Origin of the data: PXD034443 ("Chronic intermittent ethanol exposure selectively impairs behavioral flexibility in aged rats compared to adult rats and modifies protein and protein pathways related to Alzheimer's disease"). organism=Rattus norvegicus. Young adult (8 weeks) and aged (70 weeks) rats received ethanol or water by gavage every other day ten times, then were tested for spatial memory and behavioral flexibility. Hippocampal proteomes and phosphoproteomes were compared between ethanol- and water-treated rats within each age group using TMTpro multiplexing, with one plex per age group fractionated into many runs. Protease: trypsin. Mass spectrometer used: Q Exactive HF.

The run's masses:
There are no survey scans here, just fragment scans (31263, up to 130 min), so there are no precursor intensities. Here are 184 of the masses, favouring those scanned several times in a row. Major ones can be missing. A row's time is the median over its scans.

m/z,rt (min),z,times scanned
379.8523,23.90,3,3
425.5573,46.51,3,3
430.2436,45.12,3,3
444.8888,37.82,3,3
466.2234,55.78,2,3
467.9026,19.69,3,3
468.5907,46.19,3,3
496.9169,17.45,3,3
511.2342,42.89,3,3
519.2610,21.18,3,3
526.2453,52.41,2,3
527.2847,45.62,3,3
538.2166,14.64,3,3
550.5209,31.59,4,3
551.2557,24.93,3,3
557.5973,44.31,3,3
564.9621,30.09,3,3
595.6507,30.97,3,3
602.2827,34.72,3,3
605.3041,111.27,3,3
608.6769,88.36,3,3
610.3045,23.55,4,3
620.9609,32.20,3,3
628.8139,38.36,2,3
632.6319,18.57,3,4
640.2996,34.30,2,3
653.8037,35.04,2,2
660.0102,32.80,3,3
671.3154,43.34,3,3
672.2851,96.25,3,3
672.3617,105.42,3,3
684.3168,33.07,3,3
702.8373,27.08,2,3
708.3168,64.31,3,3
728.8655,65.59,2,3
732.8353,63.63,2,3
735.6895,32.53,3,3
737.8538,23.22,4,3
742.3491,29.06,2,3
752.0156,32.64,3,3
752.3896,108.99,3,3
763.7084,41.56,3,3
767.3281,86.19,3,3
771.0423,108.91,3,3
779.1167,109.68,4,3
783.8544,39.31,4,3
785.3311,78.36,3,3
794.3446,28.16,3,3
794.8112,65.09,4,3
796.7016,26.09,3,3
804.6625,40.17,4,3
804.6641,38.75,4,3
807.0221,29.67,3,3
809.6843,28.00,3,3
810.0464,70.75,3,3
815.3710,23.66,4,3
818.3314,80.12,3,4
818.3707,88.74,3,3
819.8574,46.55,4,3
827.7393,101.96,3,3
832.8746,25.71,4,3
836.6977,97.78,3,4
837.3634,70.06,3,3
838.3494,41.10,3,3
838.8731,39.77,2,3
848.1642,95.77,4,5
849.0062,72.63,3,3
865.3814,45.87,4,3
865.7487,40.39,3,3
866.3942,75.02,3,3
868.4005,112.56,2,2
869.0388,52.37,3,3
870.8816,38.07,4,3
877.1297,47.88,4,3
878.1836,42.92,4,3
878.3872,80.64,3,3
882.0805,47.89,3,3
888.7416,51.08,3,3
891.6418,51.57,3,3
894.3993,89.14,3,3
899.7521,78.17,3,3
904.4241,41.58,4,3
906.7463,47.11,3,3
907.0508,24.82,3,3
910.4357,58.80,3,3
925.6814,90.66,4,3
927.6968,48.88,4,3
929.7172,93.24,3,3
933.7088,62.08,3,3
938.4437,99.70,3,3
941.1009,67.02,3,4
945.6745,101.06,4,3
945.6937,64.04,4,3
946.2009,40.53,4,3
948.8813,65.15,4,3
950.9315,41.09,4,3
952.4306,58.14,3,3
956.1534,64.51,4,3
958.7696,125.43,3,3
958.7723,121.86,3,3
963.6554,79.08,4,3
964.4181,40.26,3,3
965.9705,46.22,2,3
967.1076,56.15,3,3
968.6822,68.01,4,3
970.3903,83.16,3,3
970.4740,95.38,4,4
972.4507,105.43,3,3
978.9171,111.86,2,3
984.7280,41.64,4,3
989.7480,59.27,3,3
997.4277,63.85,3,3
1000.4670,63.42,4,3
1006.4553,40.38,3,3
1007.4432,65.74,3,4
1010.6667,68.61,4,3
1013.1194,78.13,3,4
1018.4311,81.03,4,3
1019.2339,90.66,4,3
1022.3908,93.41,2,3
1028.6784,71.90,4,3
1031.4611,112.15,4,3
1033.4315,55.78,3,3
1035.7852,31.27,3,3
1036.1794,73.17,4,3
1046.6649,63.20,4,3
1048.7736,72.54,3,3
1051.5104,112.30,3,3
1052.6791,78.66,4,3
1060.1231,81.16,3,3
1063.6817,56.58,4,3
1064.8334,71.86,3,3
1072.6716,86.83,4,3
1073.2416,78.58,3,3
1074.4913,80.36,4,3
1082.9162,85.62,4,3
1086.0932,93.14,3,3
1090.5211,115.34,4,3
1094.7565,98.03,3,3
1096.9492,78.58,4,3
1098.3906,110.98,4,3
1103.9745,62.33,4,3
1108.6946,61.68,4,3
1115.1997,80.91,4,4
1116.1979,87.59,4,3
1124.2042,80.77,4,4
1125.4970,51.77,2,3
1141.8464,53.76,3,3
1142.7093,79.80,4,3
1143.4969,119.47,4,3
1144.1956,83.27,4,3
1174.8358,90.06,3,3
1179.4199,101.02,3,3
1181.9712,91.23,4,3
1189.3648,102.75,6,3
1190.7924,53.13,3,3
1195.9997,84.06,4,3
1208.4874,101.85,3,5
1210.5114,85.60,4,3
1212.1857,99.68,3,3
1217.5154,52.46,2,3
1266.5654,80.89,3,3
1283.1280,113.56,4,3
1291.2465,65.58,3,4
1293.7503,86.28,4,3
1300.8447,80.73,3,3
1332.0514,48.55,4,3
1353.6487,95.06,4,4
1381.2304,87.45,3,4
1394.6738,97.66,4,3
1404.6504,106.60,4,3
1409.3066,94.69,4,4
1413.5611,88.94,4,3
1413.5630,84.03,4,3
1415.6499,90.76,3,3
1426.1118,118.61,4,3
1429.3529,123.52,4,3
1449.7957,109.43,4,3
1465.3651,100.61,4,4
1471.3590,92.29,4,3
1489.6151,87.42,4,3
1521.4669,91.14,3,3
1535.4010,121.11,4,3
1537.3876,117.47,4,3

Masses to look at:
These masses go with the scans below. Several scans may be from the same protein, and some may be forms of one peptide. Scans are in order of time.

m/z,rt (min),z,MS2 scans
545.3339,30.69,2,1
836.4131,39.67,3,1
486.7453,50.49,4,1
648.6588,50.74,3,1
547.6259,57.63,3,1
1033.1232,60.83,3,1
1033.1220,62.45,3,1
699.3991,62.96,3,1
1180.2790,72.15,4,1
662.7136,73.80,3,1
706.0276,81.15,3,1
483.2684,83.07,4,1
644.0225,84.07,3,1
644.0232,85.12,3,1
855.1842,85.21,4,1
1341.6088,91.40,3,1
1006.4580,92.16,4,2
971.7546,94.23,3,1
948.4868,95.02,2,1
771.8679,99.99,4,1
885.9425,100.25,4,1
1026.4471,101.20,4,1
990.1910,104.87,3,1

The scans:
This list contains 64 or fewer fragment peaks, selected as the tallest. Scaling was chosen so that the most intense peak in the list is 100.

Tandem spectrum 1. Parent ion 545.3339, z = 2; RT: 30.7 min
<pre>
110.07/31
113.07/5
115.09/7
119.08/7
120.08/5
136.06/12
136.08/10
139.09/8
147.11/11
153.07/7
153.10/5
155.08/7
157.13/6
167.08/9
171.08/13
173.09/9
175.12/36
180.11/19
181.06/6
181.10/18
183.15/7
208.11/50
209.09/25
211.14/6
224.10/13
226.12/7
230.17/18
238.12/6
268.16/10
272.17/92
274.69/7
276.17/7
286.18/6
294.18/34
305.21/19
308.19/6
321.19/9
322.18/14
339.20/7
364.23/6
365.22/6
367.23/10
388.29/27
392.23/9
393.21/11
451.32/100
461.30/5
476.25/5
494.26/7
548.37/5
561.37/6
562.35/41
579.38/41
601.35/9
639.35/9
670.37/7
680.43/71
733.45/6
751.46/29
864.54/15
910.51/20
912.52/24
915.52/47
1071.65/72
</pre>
Fragment assignments:
451.32 → y_1 +K(+304.21)
579.38 → y_2 +Q
680.43 → y_3 +T
751.46 → y_4 +A
864.54 → y_5 +L
226.12 → b_2 +QP
339.20 → b_3 +L
639.35 → b_6 +ATQ
561.37 → y_2-H2O
562.35 → y_2-NH3
733.45 → y_4-H2O
367.23 → y_4-H2O^2+
208.11 → b_2-H2O
209.09 → b_2-NH3
321.19 → b_3-H2O
322.18 → b_3-NH3
392.23 → b_4-H2O
393.21 → b_4-NH3
494.26 → b_5-NH3
268.16 → int(LAT-H2O)
286.18 → int(LAT)
305.21 → whole tag
Sequence: QPLATQK(+304.21) - 0.99
Protein: Microtubule-associated protein 1B (Map1b, P15205)

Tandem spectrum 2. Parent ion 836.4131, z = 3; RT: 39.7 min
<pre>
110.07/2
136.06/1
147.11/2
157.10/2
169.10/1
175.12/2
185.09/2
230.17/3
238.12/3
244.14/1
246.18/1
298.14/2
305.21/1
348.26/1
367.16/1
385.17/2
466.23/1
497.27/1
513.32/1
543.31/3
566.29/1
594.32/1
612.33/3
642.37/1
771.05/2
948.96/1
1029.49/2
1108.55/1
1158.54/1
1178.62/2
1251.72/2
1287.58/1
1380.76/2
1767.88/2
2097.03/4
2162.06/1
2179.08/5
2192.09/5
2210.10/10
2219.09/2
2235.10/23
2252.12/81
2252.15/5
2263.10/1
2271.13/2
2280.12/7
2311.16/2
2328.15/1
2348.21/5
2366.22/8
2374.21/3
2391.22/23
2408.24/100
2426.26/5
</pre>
Fragment assignments:
175.12 → y_1 +R
1251.72 → b_5
1380.76 → b_6 +E
1767.88 → b_9 +EEE
948.96 → b_10^2+ +E
244.14 → y_2-H3PO4
513.32 → y_4-H3PO4
642.37 → y_5-H3PO4
1029.49 → y_8-H3PO4
1158.54 → y_9-H3PO4
1287.58 → y_10-H3PO4
305.21 → whole tag
Sequence: (+304.21)-K(+304.21)QQEEEEEEERLS(+79.97)R - 0.90
Protein: Chromogranin-A (Chga, P10354)

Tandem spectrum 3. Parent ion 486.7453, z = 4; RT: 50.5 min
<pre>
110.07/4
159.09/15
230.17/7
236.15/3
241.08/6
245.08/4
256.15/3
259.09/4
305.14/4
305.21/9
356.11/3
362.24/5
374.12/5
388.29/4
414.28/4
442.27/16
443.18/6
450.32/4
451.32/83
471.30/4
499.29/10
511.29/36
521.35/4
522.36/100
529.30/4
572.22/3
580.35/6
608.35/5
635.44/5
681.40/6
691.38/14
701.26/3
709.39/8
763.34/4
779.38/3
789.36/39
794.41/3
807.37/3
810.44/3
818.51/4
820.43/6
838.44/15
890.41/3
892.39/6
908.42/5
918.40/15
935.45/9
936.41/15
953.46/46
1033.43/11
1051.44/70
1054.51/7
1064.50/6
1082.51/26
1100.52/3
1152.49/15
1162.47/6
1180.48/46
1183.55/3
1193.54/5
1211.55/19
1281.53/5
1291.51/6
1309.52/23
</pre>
Fragment assignments:
451.32 → y_1 +K(+304.21)
522.36 → y_2 +A
635.44 → y_3 +I
442.27 → b_1 +(+304.21)-H
305.14 → b_2^2+ +S(+79.97)
807.37 → b_4 +PT
936.41 → b_5 +E
1051.44 → b_6 +D
1180.48 → b_7 +E
1309.52 → b_8 +E
511.29 → b_2-H3PO4
256.15 → b_2-H3PO4^2+
608.35 → b_3-H3PO4
709.39 → b_4-H3PO4
789.36 → b_4-H2O
838.44 → b_5-H3PO4
918.40 → b_5-H2O
953.46 → b_6-H3PO4
1033.43 → b_6-H2O
1082.51 → b_7-H3PO4
1162.47 → b_7-H2O
1211.55 → b_8-H3PO4
1291.51 → b_8-H2O
414.28 → a_1
779.38 → a_4
908.42 → a_5
1152.49 → a_7
1281.53 → a_8
241.08 → int(EE-H2O)
245.08 → int(ED)
259.09 → int(EE)
356.11 → int(EDE-H2O)
374.12 → int(EDE)
443.18 → int(PTED)
572.22 → int(PTEDE)
701.26 → int(PTEDEE)
110.07 → imm(H)
305.21 → whole tag
Sequence: (+304.21)-HS(+79.97)PTEDEEIAK(+304.21) - 0.99
Protein: Microtubule-associated protein 1B (Map1b, P15205)

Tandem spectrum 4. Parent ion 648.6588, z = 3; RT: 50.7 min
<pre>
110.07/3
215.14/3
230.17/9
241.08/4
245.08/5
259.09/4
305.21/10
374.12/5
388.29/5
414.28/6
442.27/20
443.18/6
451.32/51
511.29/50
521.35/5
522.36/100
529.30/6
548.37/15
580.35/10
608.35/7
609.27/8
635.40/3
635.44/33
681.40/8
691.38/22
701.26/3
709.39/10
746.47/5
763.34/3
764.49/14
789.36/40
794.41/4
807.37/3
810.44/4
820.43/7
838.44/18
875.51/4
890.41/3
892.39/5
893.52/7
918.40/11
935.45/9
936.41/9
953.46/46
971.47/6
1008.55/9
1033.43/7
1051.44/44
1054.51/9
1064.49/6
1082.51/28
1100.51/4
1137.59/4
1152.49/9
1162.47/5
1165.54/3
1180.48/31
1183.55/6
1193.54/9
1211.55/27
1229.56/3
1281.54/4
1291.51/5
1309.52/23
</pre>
Same neutral mass as scan 3, at another charge and at about the same time. Recurring here: that scan's b_4, b_5, b_6, b_7, b_8, y_1, y_2 and y_3.
Fragment assignments:
451.32 → y_1 +K(+304.21)
522.36 → y_2 +A
635.44 → y_3 +I
764.49 → y_4 +E
893.52 → y_5 +E
1008.55 → y_6 +D
1137.59 → y_7 +E
442.27 → b_1 +(+304.21)-H
609.27 → b_2 +S(+79.97)
807.37 → b_4 +PT
936.41 → b_5 +E
1051.44 → b_6 +D
1180.48 → b_7 +E
1309.52 → b_8 +E
746.47 → y_4-H2O
875.51 → y_5-H2O
511.29 → b_2-H3PO4
608.35 → b_3-H3PO4
709.39 → b_4-H3PO4
789.36 → b_4-H2O
838.44 → b_5-H3PO4
918.40 → b_5-H2O
953.46 → b_6-H3PO4
1033.43 → b_6-H2O
1082.51 → b_7-H3PO4
1162.47 → b_7-H2O
1211.55 → b_8-H3PO4
1291.51 → b_8-H2O
414.28 → a_1
1152.49 → a_7
1281.54 → a_8
241.08 → int(EE-H2O)
245.08 → int(ED)
259.09 → int(EE)
374.12 → int(EDE)
443.18 → int(PTED)
701.26 → int(PTEDEE)
110.07 → imm(H)
305.21 → whole tag
Sequence: (+304.21)-HS(+79.97)PTEDEEIAK(+304.21) - 0.99
Protein: Microtubule-associated protein 1B (Map1b, P15205)

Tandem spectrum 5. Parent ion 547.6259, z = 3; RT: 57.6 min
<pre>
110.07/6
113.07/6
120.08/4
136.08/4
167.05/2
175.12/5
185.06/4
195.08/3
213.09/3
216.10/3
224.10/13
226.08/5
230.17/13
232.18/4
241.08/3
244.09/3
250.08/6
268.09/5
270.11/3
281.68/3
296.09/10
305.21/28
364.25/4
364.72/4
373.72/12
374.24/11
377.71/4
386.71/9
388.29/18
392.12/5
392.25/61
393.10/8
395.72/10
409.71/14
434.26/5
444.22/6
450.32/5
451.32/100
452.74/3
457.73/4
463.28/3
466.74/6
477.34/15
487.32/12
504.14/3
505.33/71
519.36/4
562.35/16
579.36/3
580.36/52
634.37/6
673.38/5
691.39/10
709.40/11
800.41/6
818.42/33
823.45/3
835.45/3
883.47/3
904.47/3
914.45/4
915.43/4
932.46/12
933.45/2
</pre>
Fragment assignments:
451.32 → y_1 +K(+304.21)
580.36 → y_2 +E
709.40 → y_3 +E
823.45 → y_4 +N
392.25 → b_1 +(+304.21)-S
505.33 → b_2 +L
634.37 → b_3 +E
818.42 → b_5 +S(-18.01)D
932.46 → b_6 +N
562.35 → y_2-H2O
281.68 → y_2-H2O^2+
691.39 → y_3-H2O
487.32 → b_2-H2O
800.41 → b_5-H2O
914.45 → b_6-H2O
915.43 → b_6-NH3
364.25 → a_1
477.34 → a_2
904.47 → a_6
167.05 → int(S(-18.01)D-H2O)
185.06 → int(S(-18.01)D)
216.10 → int(NE-CO)
226.08 → int(NE-H2O)
244.09 → int(NE)
305.21 → whole tag
Sequence: (+304.21)-SLES(-18.01)DNEEK(+304.21) - 0.80; alternatively (+304.21)-SLESD(-18.01)NEEK(+304.21) - 0.10
Positional isomers that this scan does not fully resolve.
Protein: Neural cell adhesion molecule L1 (L1cam, Q05695)

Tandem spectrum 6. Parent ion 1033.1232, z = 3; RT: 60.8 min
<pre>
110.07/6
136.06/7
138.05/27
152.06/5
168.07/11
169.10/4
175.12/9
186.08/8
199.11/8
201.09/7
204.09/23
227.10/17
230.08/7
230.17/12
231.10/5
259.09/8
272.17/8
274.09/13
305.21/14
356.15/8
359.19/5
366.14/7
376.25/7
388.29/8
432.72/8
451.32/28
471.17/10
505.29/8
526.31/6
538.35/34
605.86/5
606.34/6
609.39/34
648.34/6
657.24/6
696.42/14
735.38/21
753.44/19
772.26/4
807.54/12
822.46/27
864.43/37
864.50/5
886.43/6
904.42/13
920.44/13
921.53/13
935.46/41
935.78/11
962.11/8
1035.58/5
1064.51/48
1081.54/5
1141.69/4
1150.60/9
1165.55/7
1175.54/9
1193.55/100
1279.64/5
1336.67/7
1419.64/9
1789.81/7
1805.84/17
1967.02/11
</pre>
Fragment assignments:
451.32 → y_1 +K(+304.21)
538.35 → y_2 +S
609.39 → y_3 +A
696.42 → y_4 +S
753.44 → y_5 +G
920.44 → y_6 +S(+79.97)
376.25 → b_1 +(+304.21)-A
505.29 → b_2 +E
606.34 → b_3 +T
735.38 → b_4 +E
864.43 → b_5 +E
935.46 → b_6 +A
1064.51 → b_7 +E
1193.55 → b_8 +E
1419.64 → b_10 +PE
822.46 → y_6-H3PO4
921.53 → y_7-H3PO4
1035.58 → y_8-H3PO4
1150.60 → y_9-H3PO4
1279.64 → y_10-H3PO4
1336.67 → y_11-H3PO4
1175.54 → b_8-H2O
1165.55 → a_8
199.11 → int(EP-CO)
201.09 → int(EA)
227.10 → int(EP)
230.08 → int(DN)
231.10 → int(ET)
259.09 → int(EE)
356.15 → int(EEP)
471.17 → int(PEED)
657.24 → int(PEEDGE)
305.21 → whole tag
Sequence: (+304.21)-AETEEAEEPEEDGEDNVS(+79.97)GSASK(+304.21) - 0.99
Protein: Microtubule-associated protein 1B (Map1b, P15205)

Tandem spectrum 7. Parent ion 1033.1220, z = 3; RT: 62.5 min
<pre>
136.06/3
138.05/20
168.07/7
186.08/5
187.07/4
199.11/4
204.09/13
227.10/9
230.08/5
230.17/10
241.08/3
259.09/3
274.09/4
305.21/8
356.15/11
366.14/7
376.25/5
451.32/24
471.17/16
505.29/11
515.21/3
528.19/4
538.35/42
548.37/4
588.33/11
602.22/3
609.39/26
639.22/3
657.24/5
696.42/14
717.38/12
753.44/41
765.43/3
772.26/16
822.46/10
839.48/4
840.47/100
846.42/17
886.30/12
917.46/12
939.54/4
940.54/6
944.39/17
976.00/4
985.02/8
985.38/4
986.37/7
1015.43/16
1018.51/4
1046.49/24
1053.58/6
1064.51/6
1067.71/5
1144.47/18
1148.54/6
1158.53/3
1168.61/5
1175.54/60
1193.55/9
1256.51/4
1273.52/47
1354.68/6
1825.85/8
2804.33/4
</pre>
Same precursor as scan 6, but 2 min later. A modification may sit on another residue here, which would move the fragments between the two sites. The peaks in common include scan 6's b_1, b_2, y_1, y_2, y_3, y_4 and y_5.
Fragment assignments:
451.32 → y_1 +K(+304.21)
538.35 → y_2 +S
609.39 → y_3 +A
696.42 → y_4 +S
753.44 → y_5 +G
840.47 → y_6 +S
939.54 → y_7 +V
1053.58 → y_8 +N
1168.61 → y_9 +D
1354.68 → y_11 +GE
376.25 → b_1 +(+304.21)-A
505.29 → b_2 +E
944.39 → b_5 +T(+79.97)EE
1015.43 → b_6 +A
1144.47 → b_7 +E
1273.52 → b_8 +E
822.46 → y_6-H2O
588.33 → b_3-H3PO4
717.38 → b_4-H3PO4
846.42 → b_5-H3PO4
917.46 → b_6-H3PO4
1046.49 → b_7-H3PO4
1175.54 → b_8-H3PO4
187.07 → int(GE)
199.11 → int(EP-CO)
227.10 → int(EP)
230.08 → int(DN)
241.08 → int(EE-H2O)
259.09 → int(EE)
356.15 → int(EEP)
471.17 → int(PEED)
528.19 → int(PEEDG)
657.24 → int(PEEDGE)
305.21 → whole tag
Sequence: (+304.21)-AET(+79.97)EEAEEPEEDGEDNVSGSASK(+304.21) - 0.99
Protein: Microtubule-associated protein 1B (Map1b, P15205)

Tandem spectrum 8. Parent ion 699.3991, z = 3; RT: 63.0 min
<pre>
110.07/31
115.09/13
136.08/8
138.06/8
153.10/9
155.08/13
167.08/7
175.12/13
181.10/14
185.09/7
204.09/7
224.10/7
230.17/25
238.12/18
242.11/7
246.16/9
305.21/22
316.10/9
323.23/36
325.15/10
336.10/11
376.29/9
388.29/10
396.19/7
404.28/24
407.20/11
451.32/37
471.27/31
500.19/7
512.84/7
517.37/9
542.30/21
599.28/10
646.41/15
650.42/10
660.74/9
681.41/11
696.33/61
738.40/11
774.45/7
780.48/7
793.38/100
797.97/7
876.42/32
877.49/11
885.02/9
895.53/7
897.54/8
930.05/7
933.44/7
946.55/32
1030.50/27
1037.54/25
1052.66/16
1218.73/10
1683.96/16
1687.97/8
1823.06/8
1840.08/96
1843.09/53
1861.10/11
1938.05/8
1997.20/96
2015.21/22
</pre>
Fragment assignments:
451.32 → y_1 +K(+304.21)
681.41 → y_3 +TE
780.48 → y_4 +V
404.28 → b_1 +(+304.21)-V
1052.66 → b_4 +ESK(+304.21)
946.55 → y_6-H3PO4
797.97 → y_9-H3PO4^2+
1218.73 → b_6-H3PO4
774.45 → b_9-H3PO4^2+
376.29 → a_1
305.21 → whole tag
Sequence: (+304.21)-VESK(+304.21)PS(+79.97)VTEK(+304.21) - 0.90
Protein: Microtubule-associated protein 1B (Map1b, P15205)

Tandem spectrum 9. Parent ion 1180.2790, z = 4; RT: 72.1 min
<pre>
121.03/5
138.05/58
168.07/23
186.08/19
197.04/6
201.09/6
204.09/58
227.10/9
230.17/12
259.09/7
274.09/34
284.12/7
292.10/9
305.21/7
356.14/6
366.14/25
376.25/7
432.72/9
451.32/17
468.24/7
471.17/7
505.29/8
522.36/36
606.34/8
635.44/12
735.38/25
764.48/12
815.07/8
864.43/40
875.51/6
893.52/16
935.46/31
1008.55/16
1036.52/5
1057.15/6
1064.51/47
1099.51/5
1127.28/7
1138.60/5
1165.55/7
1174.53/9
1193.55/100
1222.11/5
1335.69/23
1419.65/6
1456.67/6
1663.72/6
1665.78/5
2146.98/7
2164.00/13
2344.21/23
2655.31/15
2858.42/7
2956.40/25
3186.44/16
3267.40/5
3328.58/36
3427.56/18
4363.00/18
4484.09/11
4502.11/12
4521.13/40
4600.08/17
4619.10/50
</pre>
Compared with scan 6, this peptide measures about 1620.74 Da heavier. The peaks in common include that scan's b_3, b_4, b_5, b_6, b_7, b_8, b_10 and y_1.
Fragment assignments:
451.32 → y_1 +K(+304.21)
522.36 → y_2 +A
635.44 → y_3 +I
764.48 → y_4 +E
893.52 → y_5 +E
1008.55 → y_6 +D
1335.69 → y_9 +PTE
376.25 → b_1 +(+304.21)-A
505.29 → b_2 +E
606.34 → b_3 +T
735.38 → b_4 +E
864.43 → b_5 +E
935.46 → b_6 +A
1064.51 → b_7 +E
1193.55 → b_8 +E
1419.65 → b_10 +PE
1663.72 → b_12 +ED
875.51 → y_5-H2O
1138.60 → y_16-H3PO4^2+
1222.11 → y_17-H3PO4^2+
3427.56 → y_26-H3PO4
1036.52 → a_7
1165.55 → a_8
201.09 → int(EA)
227.10 → int(EP)
259.09 → int(EE)
356.14 → int(EEP)
471.17 → int(PEED)
305.21 → whole tag
Sequence: (+304.21)-AETEEAEEPEEDGEDNVS(+79.97)GSASK(+304.21)HS(+79.97)PTEDEEIAK(+304.21) - 0.65; alternatively (+304.21)-AETEEAEEPEEDGEDNVSGSAS(+79.97)K(+304.21)HS(+79.97)PTEDEEIAK(+304.21) - 0.10; alternatively (+304.21)-AETEEAEEPEEDGEDNVSGS(+79.97)ASK(+304.21)HS(+79.97)PTEDEEIAK(+304.21) - 0.10; alternatively (+304.21)-AETEEAEEPEEDGEDNVS(+79.97)GS(+79.97)ASK(+304.21)HSPTEDEEIAK(+304.21) - 0.05
Positional isomers that this scan does not fully resolve.
Protein: Microtubule-associated protein 1B (Map1b, P15205)

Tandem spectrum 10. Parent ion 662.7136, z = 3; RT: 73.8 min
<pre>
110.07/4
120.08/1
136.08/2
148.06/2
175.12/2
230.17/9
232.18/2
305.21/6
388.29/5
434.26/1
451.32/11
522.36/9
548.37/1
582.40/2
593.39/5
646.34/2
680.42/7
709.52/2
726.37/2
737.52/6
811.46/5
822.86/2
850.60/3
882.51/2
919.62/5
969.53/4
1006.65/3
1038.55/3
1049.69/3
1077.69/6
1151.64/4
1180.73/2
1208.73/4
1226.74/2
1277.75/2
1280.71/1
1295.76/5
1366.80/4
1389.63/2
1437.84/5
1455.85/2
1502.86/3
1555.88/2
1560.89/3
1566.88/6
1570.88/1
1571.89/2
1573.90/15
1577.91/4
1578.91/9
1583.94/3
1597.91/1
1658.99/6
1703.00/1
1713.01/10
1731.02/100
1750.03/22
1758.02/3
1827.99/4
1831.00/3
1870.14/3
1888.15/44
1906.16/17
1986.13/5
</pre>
Fragment assignments:
451.32 → y_1 +K(+304.21)
522.36 → y_2 +A
593.39 → y_3 +A
680.42 → y_4 +S
811.46 → y_5 +M
882.51 → y_6 +A
969.53 → y_7 +S
737.52 → b_1 +(+304.21)-K(+304.21)
850.60 → b_2 +L
1038.55 → y_8-H3PO4
1151.64 → y_9-H3PO4
919.62 → b_3-H3PO4
1006.65 → b_4-H3PO4
1077.69 → b_5-H3PO4
1208.73 → b_6-H3PO4
1295.76 → b_7-H3PO4
1366.80 → b_8-H3PO4
1437.84 → b_9-H3PO4
709.52 → a_1
1986.13 → parent
305.21 → whole tag
Sequence: (+304.21)-K(+304.21)LS(+79.97)SAMSAAK(+304.21) - 0.95
Protein: Malate dehydrogenase, cytoplasmic (Mdh1, O88989)

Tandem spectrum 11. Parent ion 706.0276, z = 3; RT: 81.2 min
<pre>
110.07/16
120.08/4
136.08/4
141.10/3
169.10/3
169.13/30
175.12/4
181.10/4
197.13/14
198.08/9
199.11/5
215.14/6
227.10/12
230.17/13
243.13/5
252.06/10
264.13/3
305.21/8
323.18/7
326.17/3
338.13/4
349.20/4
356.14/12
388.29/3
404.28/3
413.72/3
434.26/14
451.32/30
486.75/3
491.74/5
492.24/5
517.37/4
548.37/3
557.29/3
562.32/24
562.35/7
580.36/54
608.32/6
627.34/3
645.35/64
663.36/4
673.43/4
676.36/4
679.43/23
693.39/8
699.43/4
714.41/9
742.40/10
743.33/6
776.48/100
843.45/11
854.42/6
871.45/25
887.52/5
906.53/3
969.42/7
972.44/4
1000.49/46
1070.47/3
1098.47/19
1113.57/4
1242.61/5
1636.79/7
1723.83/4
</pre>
Fragment assignments:
451.32 → y_1 +K(+304.21)
580.36 → y_2 +E
679.43 → y_3 +V
776.48 → y_4 +P
434.26 → b_1 +(+304.21)-E
562.32 → b_2 +Q
743.33 → b_3 +T(+79.97)
969.42 → b_5 +PE
1098.47 → b_6 +E
562.35 → y_2-H2O
887.52 → y_5-H2O
645.35 → b_3-H3PO4
742.40 → b_4-H3PO4
871.45 → b_5-H3PO4
1000.49 → b_6-H3PO4
1113.57 → b_7-H3PO4
1242.61 → b_8-H3PO4
1070.47 → a_6
169.13 → int(PV-CO)
197.13 → int(PV)
199.11 → int(PE-CO)
215.14 → int(EL-CO)
227.10 → int(PE)
243.13 → int(EL)
326.17 → int(EPV)
338.13 → int(PEE-H2O)
356.14 → int(PEE)
305.21 → whole tag
Sequence: (+304.21)-EQT(+79.97)PEELEPVEK(+304.21) - 0.99
Protein: Microtubule-associated protein 1B (Map1b, P15205)

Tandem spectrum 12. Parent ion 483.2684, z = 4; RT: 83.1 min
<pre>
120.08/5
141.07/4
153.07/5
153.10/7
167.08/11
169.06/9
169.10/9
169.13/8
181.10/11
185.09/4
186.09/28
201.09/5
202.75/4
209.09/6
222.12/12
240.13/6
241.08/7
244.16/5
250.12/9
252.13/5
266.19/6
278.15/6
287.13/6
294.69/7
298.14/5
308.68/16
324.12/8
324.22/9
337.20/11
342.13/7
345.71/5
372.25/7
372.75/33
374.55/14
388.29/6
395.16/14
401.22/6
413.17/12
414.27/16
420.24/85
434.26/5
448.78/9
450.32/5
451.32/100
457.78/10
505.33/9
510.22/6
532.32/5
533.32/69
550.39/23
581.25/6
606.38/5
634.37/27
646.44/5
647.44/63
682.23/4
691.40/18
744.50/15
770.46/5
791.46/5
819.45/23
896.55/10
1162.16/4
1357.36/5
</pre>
Fragment assignments:
451.32 → y_1 +K(+304.21)
550.39 → y_2 +V
647.44 → y_3 +P
324.22 → y_3^2+
744.50 → y_4 +P
372.75 → y_4^2+
420.24 → b_1 +(+304.21)-D
533.32 → b_2 +L
634.37 → b_3 +T
691.40 → b_4 +G
819.45 → b_5 +Q
414.27 → y_5-H3PO4^2+
457.78 → y_6-H3PO4^2+
505.33 → a_2
606.38 → a_3
791.46 → a_5
186.09 → int(GQ)
287.13 → int(TGQ)
Sequence: (+304.21)-DLTGQVST(+79.97)PPVK(+304.21) - 0.90; alternatively (+304.21)-DLTGQVS(+79.97)TPPVK(+304.21) - 0.05
Positional isomers that this scan does not fully resolve.
Protein: Microtubule-associated protein 1B (Map1b, P15205)

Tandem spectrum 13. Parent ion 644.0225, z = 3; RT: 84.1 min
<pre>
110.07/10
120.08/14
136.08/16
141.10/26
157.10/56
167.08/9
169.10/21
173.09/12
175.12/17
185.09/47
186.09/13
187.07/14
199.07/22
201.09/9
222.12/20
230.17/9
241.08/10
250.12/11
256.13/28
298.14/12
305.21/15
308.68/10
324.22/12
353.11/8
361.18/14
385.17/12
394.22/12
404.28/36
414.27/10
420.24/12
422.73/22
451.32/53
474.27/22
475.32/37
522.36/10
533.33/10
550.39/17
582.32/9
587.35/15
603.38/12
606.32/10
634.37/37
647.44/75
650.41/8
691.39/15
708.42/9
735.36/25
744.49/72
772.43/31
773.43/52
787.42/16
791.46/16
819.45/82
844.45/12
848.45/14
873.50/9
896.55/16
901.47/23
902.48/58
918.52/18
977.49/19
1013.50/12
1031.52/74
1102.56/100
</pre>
Same neutral mass as scan 12, at another charge. Shared peaks include that scan's b_3, b_4, b_5, y_1, y_2, y_3, y_3^2+ and y_4.
Fragment assignments:
451.32 → y_1 +K(+304.21)
550.39 → y_2 +V
647.44 → y_3 +P
324.22 → y_3^2+
744.49 → y_4 +P
420.24 → b_1 +(+304.21)-D
533.33 → b_2 +L
634.37 → b_3 +T
691.39 → b_4 +G
819.45 → b_5 +Q
918.52 → b_6 +V
414.27 → y_5-H3PO4^2+
791.46 → a_5
305.21 → whole tag
Sequence: (+304.21)-DLTGQVST(+79.97)PPVK(+304.21) - 0.90; alternatively (+304.21)-DLTGQVS(+79.97)TPPVK(+304.21) - 0.10
Positional isomers that this scan does not fully resolve.
Protein: Microtubule-associated protein 1B (Map1b, P15205)

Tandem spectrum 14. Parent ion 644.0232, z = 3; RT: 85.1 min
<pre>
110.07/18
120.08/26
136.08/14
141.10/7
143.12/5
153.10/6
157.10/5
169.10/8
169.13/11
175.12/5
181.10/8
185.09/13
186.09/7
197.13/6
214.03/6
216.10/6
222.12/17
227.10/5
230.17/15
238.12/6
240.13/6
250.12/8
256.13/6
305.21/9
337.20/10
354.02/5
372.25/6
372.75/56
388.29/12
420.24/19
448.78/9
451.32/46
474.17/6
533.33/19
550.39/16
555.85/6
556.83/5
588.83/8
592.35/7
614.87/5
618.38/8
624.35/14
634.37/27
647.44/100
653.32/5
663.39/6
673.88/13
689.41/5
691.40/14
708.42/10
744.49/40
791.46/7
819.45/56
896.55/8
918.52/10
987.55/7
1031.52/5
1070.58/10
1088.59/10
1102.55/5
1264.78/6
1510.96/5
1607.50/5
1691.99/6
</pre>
The same precursor as scan 13. A modification may sit on another residue here, which would move the fragments between the two sites. Recurring here: scan 13's b_3, b_4, b_5, b_6, y_1, y_2, y_3 and y_4.
Fragment assignments:
451.32 → y_1 +K(+304.21)
550.39 → y_2 +V
647.44 → y_3 +P
744.49 → y_4 +P
372.75 → y_4^2+
420.24 → b_1 +(+304.21)-D
533.33 → b_2 +L
634.37 → b_3 +T
691.40 → b_4 +G
819.45 → b_5 +Q
918.52 → b_6 +V
987.55 → b_7-H3PO4
1088.59 → b_8-H3PO4
791.46 → a_5
169.13 → int(PV-CO)
186.09 → int(GQ)
197.13 → int(PV)
305.21 → whole tag
Sequence: (+304.21)-DLTGQVS(+79.97)TPPVK(+304.21) - 0.80; alternatively (+304.21)-DLTGQVST(+79.97)PPVK(+304.21) - 0.20
Positional isomers that this scan does not fully resolve.
Protein: Microtubule-associated protein 1B (Map1b, P15205)

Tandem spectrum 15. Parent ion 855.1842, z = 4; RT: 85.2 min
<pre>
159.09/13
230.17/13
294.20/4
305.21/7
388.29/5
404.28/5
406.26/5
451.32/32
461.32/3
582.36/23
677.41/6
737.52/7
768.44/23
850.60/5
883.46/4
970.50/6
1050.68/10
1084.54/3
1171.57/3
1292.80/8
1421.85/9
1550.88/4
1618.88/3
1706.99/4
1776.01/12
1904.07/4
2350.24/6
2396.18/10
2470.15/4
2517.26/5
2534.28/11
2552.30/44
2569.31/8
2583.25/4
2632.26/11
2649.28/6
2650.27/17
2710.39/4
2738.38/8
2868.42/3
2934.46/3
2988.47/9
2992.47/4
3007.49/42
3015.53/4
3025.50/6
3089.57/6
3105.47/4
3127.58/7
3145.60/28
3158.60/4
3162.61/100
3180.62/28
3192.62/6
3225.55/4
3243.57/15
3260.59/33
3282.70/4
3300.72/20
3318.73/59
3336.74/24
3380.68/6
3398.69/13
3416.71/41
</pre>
Fragment assignments:
451.32 → y_1 +K(+304.21)
582.36 → y_2 +M
768.44 → y_3 +W
883.46 → y_4 +D
970.50 → y_5 +S
1084.54 → y_6 +N
1171.57 → y_7 +S
737.52 → b_1 +(+304.21)-K(+304.21)
850.60 → b_2 +I
461.32 → b_3^2+ +A
1050.68 → b_4 +E
1292.80 → b_6 +LE
1421.85 → b_7 +E
1550.88 → b_8 +E
1706.99 → b_9 +R
2650.27 → b_18
2470.15 → y_19-H3PO4
1776.01 → b_10-H3PO4
1904.07 → b_11-H3PO4
2350.24 → b_16-H3PO4
2517.26 → b_17-H2O
2552.30 → b_18-H3PO4
2632.26 → b_18-H2O
2738.38 → b_19-H3PO4
159.09 → imm(W)
305.21 → whole tag
Sequence: (+304.21)-K(+304.21)IAELEEERS(+79.97)QGSTSNSDWMK(+304.21) - 0.80; alternatively (+304.21)-K(+304.21)IAELEEERSQGS(+79.97)TSNSDWMK(+304.21) - 0.15
Positional isomers that this scan does not fully resolve.
Protein: Microtubule-associated protein 1B (Map1b, P15205)

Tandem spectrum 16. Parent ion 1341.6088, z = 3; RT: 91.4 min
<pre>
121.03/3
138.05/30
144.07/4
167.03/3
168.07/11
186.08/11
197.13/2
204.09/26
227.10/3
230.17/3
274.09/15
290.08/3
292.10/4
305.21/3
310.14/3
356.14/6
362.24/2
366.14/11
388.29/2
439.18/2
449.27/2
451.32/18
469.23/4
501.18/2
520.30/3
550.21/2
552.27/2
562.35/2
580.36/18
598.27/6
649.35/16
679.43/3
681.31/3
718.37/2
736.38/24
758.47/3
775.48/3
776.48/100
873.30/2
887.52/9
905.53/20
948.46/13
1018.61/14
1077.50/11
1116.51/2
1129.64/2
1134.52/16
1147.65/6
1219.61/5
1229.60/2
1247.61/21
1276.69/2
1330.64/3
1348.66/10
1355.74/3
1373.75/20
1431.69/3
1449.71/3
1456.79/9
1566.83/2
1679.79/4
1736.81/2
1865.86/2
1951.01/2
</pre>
Relative to scan 11, the neutral mass is about 1906.74 Da heavier. The peaks in common include that scan's y_1, y_2, y_3 and y_4.
Fragment assignments:
451.32 → y_1 +K(+304.21)
580.36 → y_2 +E
679.43 → y_3 +V
776.48 → y_4 +P
905.53 → y_5 +E
1018.61 → y_6 +L
1147.65 → y_7 +E
1276.69 → y_8 +E
1373.75 → y_9 +P
362.24 → b_1 +(+304.21)-G
449.27 → b_2 +S
520.30 → b_3 +A
649.35 → b_4 +E
736.38 → b_5 +S
948.46 → b_7 +PD
1077.50 → b_8 +E
1134.52 → b_9 +G
1247.61 → b_10 +I
1348.66 → b_11 +T
1449.71 → b_12 +T
1679.79 → b_14 +TE
1736.81 → b_15 +G
1865.86 → b_16 +E
562.35 → y_2-H2O
758.47 → y_4-H2O
887.52 → y_5-H2O
1129.64 → y_7-H2O
1355.74 → y_9-H2O
1456.79 → y_10-H3PO4
718.37 → b_5-H2O
1116.51 → b_9-H2O
1229.60 → b_10-H2O
1330.64 → b_11-H2O
1431.69 → b_12-H2O
1219.61 → a_10
197.13 → int(PV)
227.10 → int(PE)
290.08 → int(EC(+57.02))
356.14 → int(PEE)
469.23 → int(PEEL)
598.27 → int(PEELE)
305.21 → whole tag
Sequence: (+304.21)-GSAESPDEGITTTEGEGEC(+57.02)EQT(+79.97)PEELEPVEK(+304.21) - 0.99
Protein: Microtubule-associated protein 1B (Map1b, P15205)

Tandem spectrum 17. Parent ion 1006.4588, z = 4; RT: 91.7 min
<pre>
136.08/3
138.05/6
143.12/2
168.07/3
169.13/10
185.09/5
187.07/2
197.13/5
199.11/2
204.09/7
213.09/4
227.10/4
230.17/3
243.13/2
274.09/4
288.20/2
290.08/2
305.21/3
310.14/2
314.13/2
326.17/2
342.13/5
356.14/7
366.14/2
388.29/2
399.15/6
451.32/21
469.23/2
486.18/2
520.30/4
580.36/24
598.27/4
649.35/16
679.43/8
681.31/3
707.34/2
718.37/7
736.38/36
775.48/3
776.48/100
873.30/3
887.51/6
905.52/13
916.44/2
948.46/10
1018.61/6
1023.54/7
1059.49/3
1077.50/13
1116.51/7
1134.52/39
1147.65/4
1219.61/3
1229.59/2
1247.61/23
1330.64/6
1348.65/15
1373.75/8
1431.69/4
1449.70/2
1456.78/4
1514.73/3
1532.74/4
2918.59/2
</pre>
The same neutral mass as scan 16, at another charge and at about the same time. The peaks in common include scan 16's y_1, y_2, y_3, y_4, y_5, y_6, y_7 and y_9.
Fragment assignments:
451.32 → y_1 +K(+304.21)
580.36 → y_2 +E
679.43 → y_3 +V
776.48 → y_4 +P
905.52 → y_5 +E
1018.61 → y_6 +L
1147.65 → y_7 +E
1373.75 → y_9 +PE
520.30 → b_3 +(+304.21)-GSA
649.35 → b_4 +E
736.38 → b_5 +S
948.46 → b_7 +PD
1077.50 → b_8 +E
1134.52 → b_9 +G
1247.61 → b_10 +I
1348.65 → b_11 +T
1449.70 → b_12 +T
887.51 → y_5-H2O
1456.78 → y_10-H3PO4
718.37 → b_5-H2O
1059.49 → b_8-H2O
1116.51 → b_9-H2O
1229.59 → b_10-H2O
1330.64 → b_11-H2O
1431.69 → b_12-H2O
1532.74 → b_13-H2O
1219.61 → a_10
169.13 → int(PV-CO)
185.09 → int(SP)
187.07 → int(EG)
197.13 → int(PV)
199.11 → int(PE-CO)
213.09 → int(PD)
227.10 → int(PE)
243.13 → int(EL)
290.08 → int(EC(+57.02))
314.13 → int(ESP)
326.17 → int(EPV)
342.13 → int(PDE)
356.14 → int(PEE)
399.15 → int(PDEG)
469.23 → int(PEEL)
598.27 → int(PEELE)
305.21 → whole tag
Sequence: (+304.21)-GSAESPDEGITTTEGEGEC(+57.02)EQT(+79.97)PEELEPVEK(+304.21) - 0.90; alternatively (+304.21)-GSAESPDEGITTT(+79.97)EGEGEC(+57.02)EQTPEELEPVEK(+304.21) - 0.05
Positional isomers that this scan does not fully resolve.
Protein: Microtubule-associated protein 1B (Map1b, P15205)

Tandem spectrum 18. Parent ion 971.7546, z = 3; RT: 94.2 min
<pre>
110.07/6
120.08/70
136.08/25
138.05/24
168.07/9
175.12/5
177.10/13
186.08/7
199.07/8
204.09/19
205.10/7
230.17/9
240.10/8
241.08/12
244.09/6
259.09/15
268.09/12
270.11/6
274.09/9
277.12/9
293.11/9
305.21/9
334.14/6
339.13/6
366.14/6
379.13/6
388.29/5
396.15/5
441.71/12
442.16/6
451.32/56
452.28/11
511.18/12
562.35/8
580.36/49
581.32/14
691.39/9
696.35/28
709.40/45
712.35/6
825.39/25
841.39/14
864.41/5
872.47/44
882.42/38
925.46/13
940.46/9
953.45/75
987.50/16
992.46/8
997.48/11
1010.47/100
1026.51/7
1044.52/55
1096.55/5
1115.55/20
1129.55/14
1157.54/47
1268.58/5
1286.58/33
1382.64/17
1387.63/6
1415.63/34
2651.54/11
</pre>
Fragment assignments:
451.32 → y_1 +K(+304.21)
580.36 → y_2 +E
709.40 → y_3 +E
872.47 → y_4 +Y
987.50 → y_5 +D
1044.52 → y_6 +G
1115.55 → y_7 +A
452.28 → b_1 +(+304.21)-F
581.32 → b_2 +E
696.35 → b_3 +D
825.39 → b_4 +E
882.42 → b_5 +G
953.45 → b_6 +A
1010.47 → b_7 +G
1157.54 → b_8 +F
1286.58 → b_9 +E
1415.63 → b_10 +E
562.35 → y_2-H2O
691.39 → y_3-H2O
1026.51 → y_6-H2O
864.41 → b_5-H2O
992.46 → b_7-H2O
1268.58 → b_9-H2O
925.46 → a_6
1129.55 → a_8
1387.63 → a_10
177.10 → int(GF-CO)
205.10 → int(GF)
241.08 → int(EE-H2O)
244.09 → int(AGD)
259.09 → int(EE)
277.12 → int(FE)
293.11 → int(YE)
334.14 → int(GFE)
120.08 → imm(F)
136.08 → imm(Y)
305.21 → whole tag
Sequence: (+304.21)-FEDEGAGFEESS(+79.97)EAGDYEEK(+304.21) - 0.55; alternatively (+304.21)-FEDEGAGFEES(+79.97)SEAGDYEEK(+304.21) - 0.45
Positional isomers that this scan does not fully resolve.
Protein: Microtubule-associated protein 1B (Map1b, P15205)

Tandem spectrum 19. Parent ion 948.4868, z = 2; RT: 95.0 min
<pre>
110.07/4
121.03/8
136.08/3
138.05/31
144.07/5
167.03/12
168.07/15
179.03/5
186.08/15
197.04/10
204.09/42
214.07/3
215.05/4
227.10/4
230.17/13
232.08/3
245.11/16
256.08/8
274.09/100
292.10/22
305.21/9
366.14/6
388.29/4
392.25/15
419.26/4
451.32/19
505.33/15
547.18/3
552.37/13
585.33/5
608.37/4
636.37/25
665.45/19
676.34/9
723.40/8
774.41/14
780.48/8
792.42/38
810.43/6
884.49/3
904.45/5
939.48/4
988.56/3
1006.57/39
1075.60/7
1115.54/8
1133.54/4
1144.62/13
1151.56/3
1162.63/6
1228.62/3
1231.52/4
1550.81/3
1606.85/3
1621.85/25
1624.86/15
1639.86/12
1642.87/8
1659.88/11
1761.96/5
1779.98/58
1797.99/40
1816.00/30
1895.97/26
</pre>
Fragment assignments:
451.32 → y_1 +K(+304.21)
552.37 → y_2 +T
665.45 → y_3 +L
780.48 → y_4 +D
1006.57 → y_6 +PE
392.25 → b_1 +(+304.21)-S
505.33 → b_2 +L
636.37 → b_3 +M
723.40 → b_4 +S
1231.52 → b_8
988.56 → y_6-H2O
1075.60 → y_7-H3PO4
1162.63 → y_8-H3PO4
792.42 → b_5-H3PO4
1133.54 → b_8-H3PO4
608.37 → a_3
939.48 → parent-H2O^2+
1895.97 → parent
305.21 → whole tag
Sequence: (+304.21)-SLMSS(+79.97)PEDLTK(+304.21) - 0.99
Protein: Microtubule-associated protein 1B (Map1b, P15205)

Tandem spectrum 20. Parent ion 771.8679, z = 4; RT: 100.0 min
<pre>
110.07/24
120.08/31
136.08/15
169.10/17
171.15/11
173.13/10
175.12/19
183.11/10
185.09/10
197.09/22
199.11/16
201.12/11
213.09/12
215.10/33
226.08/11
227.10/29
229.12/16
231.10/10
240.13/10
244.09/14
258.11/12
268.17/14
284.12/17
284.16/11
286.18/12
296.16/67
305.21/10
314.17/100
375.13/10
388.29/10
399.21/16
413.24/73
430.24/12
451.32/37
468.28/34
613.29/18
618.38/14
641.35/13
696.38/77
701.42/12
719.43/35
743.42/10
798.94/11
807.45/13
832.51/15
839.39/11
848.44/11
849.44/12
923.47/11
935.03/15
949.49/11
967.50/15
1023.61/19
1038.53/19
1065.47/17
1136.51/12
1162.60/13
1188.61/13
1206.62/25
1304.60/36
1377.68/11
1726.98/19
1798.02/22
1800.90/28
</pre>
Fragment assignments:
175.12 → y_1 +R
399.21 → y_3 +SH
696.38 → y_6 +PSL
1065.47 → y_9 +TTS(+79.97)
1136.51 → y_10 +A
1304.60 → y_12 +PA
215.10 → b_2 +(+42.01)-AT
314.17 → b_3 +V
413.24 → b_4 +V
641.35 → b_6 +VE
967.50 → y_9-H3PO4
1038.53 → y_10-H3PO4
1206.62 → y_12-H3PO4
1377.68 → y_14-H3PO4
197.09 → b_2-H2O
296.16 → b_3-H2O
286.18 → a_3
169.10 → int(PA)
173.13 → int(TV-CO)
183.11 → int(TV-H2O)
185.09 → int(PS)
199.11 → int(EP-CO)
201.12 → int(TV)
213.09 → int(TE-H2O)
227.10 → int(EP)
229.12 → int(VE)
231.10 → int(TE)
240.13 → int(PAA)
110.07 → imm(H)
Sequence: (+42.01)-ATVVVEATEPEPSGSIGNPAATTS(+79.97)PSLSHR - 0.65; alternatively (+42.01)-ATVVVEATEPEPSGSIGNPAAT(+79.97)TSPSLSHR - 0.15; alternatively (+42.01)-ATVVVEATEPEPSGSIGNPAATT(+79.97)SPSLSHR - 0.10
Positional isomers that this scan does not fully resolve.
Protein: Microtubule-associated protein 1B (Map1b, P15205)

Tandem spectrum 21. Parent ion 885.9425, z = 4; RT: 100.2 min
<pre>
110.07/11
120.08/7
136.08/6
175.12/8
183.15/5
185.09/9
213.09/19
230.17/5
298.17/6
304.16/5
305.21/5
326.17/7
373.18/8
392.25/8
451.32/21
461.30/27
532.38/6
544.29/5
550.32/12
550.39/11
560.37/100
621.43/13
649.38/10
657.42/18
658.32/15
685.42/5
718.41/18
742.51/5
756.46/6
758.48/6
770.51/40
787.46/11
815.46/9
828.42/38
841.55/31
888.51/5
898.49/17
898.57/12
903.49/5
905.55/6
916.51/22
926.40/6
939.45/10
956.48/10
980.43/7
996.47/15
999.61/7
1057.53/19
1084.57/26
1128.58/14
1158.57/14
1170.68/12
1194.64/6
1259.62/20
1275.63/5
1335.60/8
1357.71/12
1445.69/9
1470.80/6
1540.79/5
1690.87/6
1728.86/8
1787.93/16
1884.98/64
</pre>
Fragment assignments:
451.32 → y_1 +K(+304.21)
550.39 → y_2 +V
621.43 → y_3 +A
758.48 → y_4 +H
905.55 → y_5 +F
1194.64 → y_8 +SSD
1357.71 → y_9 +Y
1470.80 → y_10 +I
1690.87 → y_12 +GY
1787.93 → y_13 +P
1884.98 → y_14 +P
392.25 → b_1 +(+304.21)-S
550.32 → b_3 +SA
649.38 → b_4 +V
532.38 → y_2-H2O
718.41 → b_5-H3PO4
815.46 → b_6-H3PO4
916.51 → b_7-H3PO4
996.47 → b_7-H2O
1128.58 → b_9-H3PO4
326.17 → int(PDI)
110.07 → imm(H)
120.08 → imm(F)
136.08 → imm(Y)
305.21 → whole tag
Sequence: (+304.21)-SSAVS(+79.97)PTPDITSEPPGYIYSSDFHAVK(+304.21) - 0.98
Protein: Sorbin and SH3 domain containing 1 (Sorbs1, A0ABK0LDC1)

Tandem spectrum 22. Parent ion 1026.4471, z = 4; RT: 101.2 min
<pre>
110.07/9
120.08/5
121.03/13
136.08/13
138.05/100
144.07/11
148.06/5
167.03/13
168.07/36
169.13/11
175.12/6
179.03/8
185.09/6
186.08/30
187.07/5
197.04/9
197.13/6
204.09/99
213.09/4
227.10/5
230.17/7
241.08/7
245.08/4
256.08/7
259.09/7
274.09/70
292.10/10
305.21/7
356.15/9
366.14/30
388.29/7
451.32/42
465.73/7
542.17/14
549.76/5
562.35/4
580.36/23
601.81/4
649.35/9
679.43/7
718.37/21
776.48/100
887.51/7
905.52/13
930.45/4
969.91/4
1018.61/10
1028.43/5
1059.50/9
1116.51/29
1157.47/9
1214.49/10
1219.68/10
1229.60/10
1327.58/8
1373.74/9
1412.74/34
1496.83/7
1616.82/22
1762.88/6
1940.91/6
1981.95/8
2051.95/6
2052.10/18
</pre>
Fragment assignments:
451.32 → y_1 +K(+304.21)
580.36 → y_2 +E
679.43 → y_3 +V
776.48 → y_4 +P
905.52 → y_5 +E
1018.61 → y_6 +L
1373.74 → y_9 +PEE
649.35 → b_4
1028.43 → b_7 +S(+79.97)PD
1157.47 → b_8 +E
1214.49 → b_9 +G
1327.58 → b_10 +I
562.35 → y_2-H2O
887.51 → y_5-H2O
718.37 → b_5-H3PO4
930.45 → b_7-H3PO4
1059.50 → b_8-H3PO4
1116.51 → b_9-H3PO4
1229.60 → b_10-H3PO4
356.15 → int(PEE)
305.21 → whole tag
Sequence: (+304.21)-GSAES(+79.97)PDEGITTTEGEGEC(+57.02)EQT(+79.97)PEELEPVEK(+304.21) - 0.45; alternatively (+304.21)-GSAES(+79.97)PDEGITT(+79.97)TEGEGEC(+57.02)EQTPEELEPVEK(+304.21) - 0.15; alternatively (+304.21)-GSAES(+79.97)PDEGITTT(+79.97)EGEGEC(+57.02)EQTPEELEPVEK(+304.21) - 0.15; alternatively (+304.21)-GSAES(+79.97)PDEGIT(+79.97)TTEGEGEC(+57.02)EQTPEELEPVEK(+304.21) - 0.15
Positional isomers that this scan does not fully resolve.
Protein: Microtubule-associated protein 1B (Map1b, P15205)

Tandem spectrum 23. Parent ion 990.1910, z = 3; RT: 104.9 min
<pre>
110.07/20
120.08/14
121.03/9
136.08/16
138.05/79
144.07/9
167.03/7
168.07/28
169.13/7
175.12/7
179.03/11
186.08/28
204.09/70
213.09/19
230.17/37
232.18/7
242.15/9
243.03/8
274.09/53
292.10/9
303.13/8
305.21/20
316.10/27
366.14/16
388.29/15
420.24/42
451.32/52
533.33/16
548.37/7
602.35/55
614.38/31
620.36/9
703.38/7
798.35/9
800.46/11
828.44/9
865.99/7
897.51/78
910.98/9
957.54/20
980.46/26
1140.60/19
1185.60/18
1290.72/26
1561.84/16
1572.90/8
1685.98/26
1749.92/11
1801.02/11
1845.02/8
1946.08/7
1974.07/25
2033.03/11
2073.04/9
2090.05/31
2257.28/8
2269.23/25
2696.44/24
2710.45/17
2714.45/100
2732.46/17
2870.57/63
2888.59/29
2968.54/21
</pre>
Fragment assignments:
451.32 → y_1 +K(+304.21)
614.38 → y_2 +Y
800.46 → y_3 +W
897.51 → y_4 +P
1140.60 → y_6 +NE
1572.90 → y_7 +K(+304.21)
1685.98 → y_8 +L
1801.02 → y_9 +D
2269.23 → y_13
420.24 → b_1 +(+304.21)-D
533.33 → b_2 +I
602.35 → b_3-H3PO4
828.44 → b_5-H3PO4
1185.60 → b_8-H3PO4
865.99 → b_10-H3PO4^2+
1845.02 → b_11-H3PO4
1974.07 → b_12-H3PO4
2968.54 → parent
136.08 → imm(Y)
305.21 → whole tag
Sequence: (+304.21)-DIS(+79.97)PEEIDLK(+304.21)NEPWYK(+304.21) - 0.99
Protein: Sorbin and SH3 domain containing 1 (Sorbs1, A0ABK0LDC1)

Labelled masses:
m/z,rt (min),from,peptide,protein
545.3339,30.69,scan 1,QPLATQK(+304.21),Map1b
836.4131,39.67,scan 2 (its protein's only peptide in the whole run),(+304.21)-K(+304.21)QQEEEEEEERLS(+79.97)R,Chga (rests on one peptide)
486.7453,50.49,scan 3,(+304.21)-HS(+79.97)PTEDEEIAK(+304.21),Map1b
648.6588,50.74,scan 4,(+304.21)-HS(+79.97)PTEDEEIAK(+304.21),Map1b
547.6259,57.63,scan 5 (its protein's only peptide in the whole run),(+304.21)-SLES(-18.01)DNEEK(+304.21) (site uncertain),L1cam (rests on one peptide)
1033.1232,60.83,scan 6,(+304.21)-AETEEAEEPEEDGEDNVS(+79.97)GSASK(+304.21),Map1b
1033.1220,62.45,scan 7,(+304.21)-AET(+79.97)EEAEEPEEDGEDNVSGSASK(+304.21),Map1b
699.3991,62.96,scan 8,(+304.21)-VESK(+304.21)PS(+79.97)VTEK(+304.21),Map1b
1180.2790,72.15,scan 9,(+304.21)-AETEEAEEPEEDGEDNVS(+79.97)GSASK(+304.21)HS(+79.97)PTEDEEIAK(+304.21) (site uncertain),Map1b
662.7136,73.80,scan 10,(+304.21)-K(+304.21)LS(+79.97)SAMSAAK(+304.21),Mdh1
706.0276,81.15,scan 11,(+304.21)-EQT(+79.97)PEELEPVEK(+304.21),Map1b
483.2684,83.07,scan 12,(+304.21)-DLTGQVST(+79.97)PPVK(+304.21) (site uncertain),Map1b
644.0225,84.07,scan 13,(+304.21)-DLTGQVST(+79.97)PPVK(+304.21) (site uncertain),Map1b
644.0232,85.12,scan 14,(+304.21)-DLTGQVS(+79.97)TPPVK(+304.21) (site uncertain),Map1b
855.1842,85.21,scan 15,(+304.21)-K(+304.21)IAELEEERS(+79.97)QGSTSNSDWMK(+304.21) (site uncertain),Map1b
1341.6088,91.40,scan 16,(+304.21)-GSAESPDEGITTTEGEGEC(+57.02)EQT(+79.97)PEELEPVEK(+304.21),Map1b
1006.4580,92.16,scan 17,(+304.21)-GSAESPDEGITTTEGEGEC(+57.02)EQT(+79.97)PEELEPVEK(+304.21) (site uncertain),Map1b
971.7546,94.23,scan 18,(+304.21)-FEDEGAGFEESS(+79.97)EAGDYEEK(+304.21) (site uncertain),Map1b
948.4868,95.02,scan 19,(+304.21)-SLMSS(+79.97)PEDLTK(+304.21),Map1b
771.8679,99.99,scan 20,(+42.01)-ATVVVEATEPEPSGSIGNPAATTS(+79.97)PSLSHR (site uncertain),Map1b
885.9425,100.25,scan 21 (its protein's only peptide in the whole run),(+304.21)-SSAVS(+79.97)PTPDITSEPPGYIYSSDFHAVK(+304.21),Sorbs1 (rests on one peptide)
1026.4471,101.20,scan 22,(+304.21)-GSAES(+79.97)PDEGITTTEGEGEC(+57.02)EQT(+79.97)PEELEPVEK(+304.21) (site uncertain),Map1b
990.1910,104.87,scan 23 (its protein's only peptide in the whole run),(+304.21)-DIS(+79.97)PEEIDLK(+304.21)NEPWYK(+304.21),Sorbs1 (rests on one peptide)

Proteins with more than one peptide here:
- Scans 1, 3, 4, 6, 7, 8, 9, 11, 12, 13, 14, 15, 16, 17, 18, 19, 20 and 22: 12 peptides of Microtubule-associated protein 1B (Map1b, P15205). These scans cover residues 2-31, 327-347, 513-531, 596-605, 821-831, 880-910 and 919-972 of its 2461 residues.
- Scans 21 and 23: 2 peptides of Sorbin and SH3 domain containing 1 (Sorbs1, A0ABK0LDC1). These scans cover residues 383-398 and 465-491 of its 1623 residues.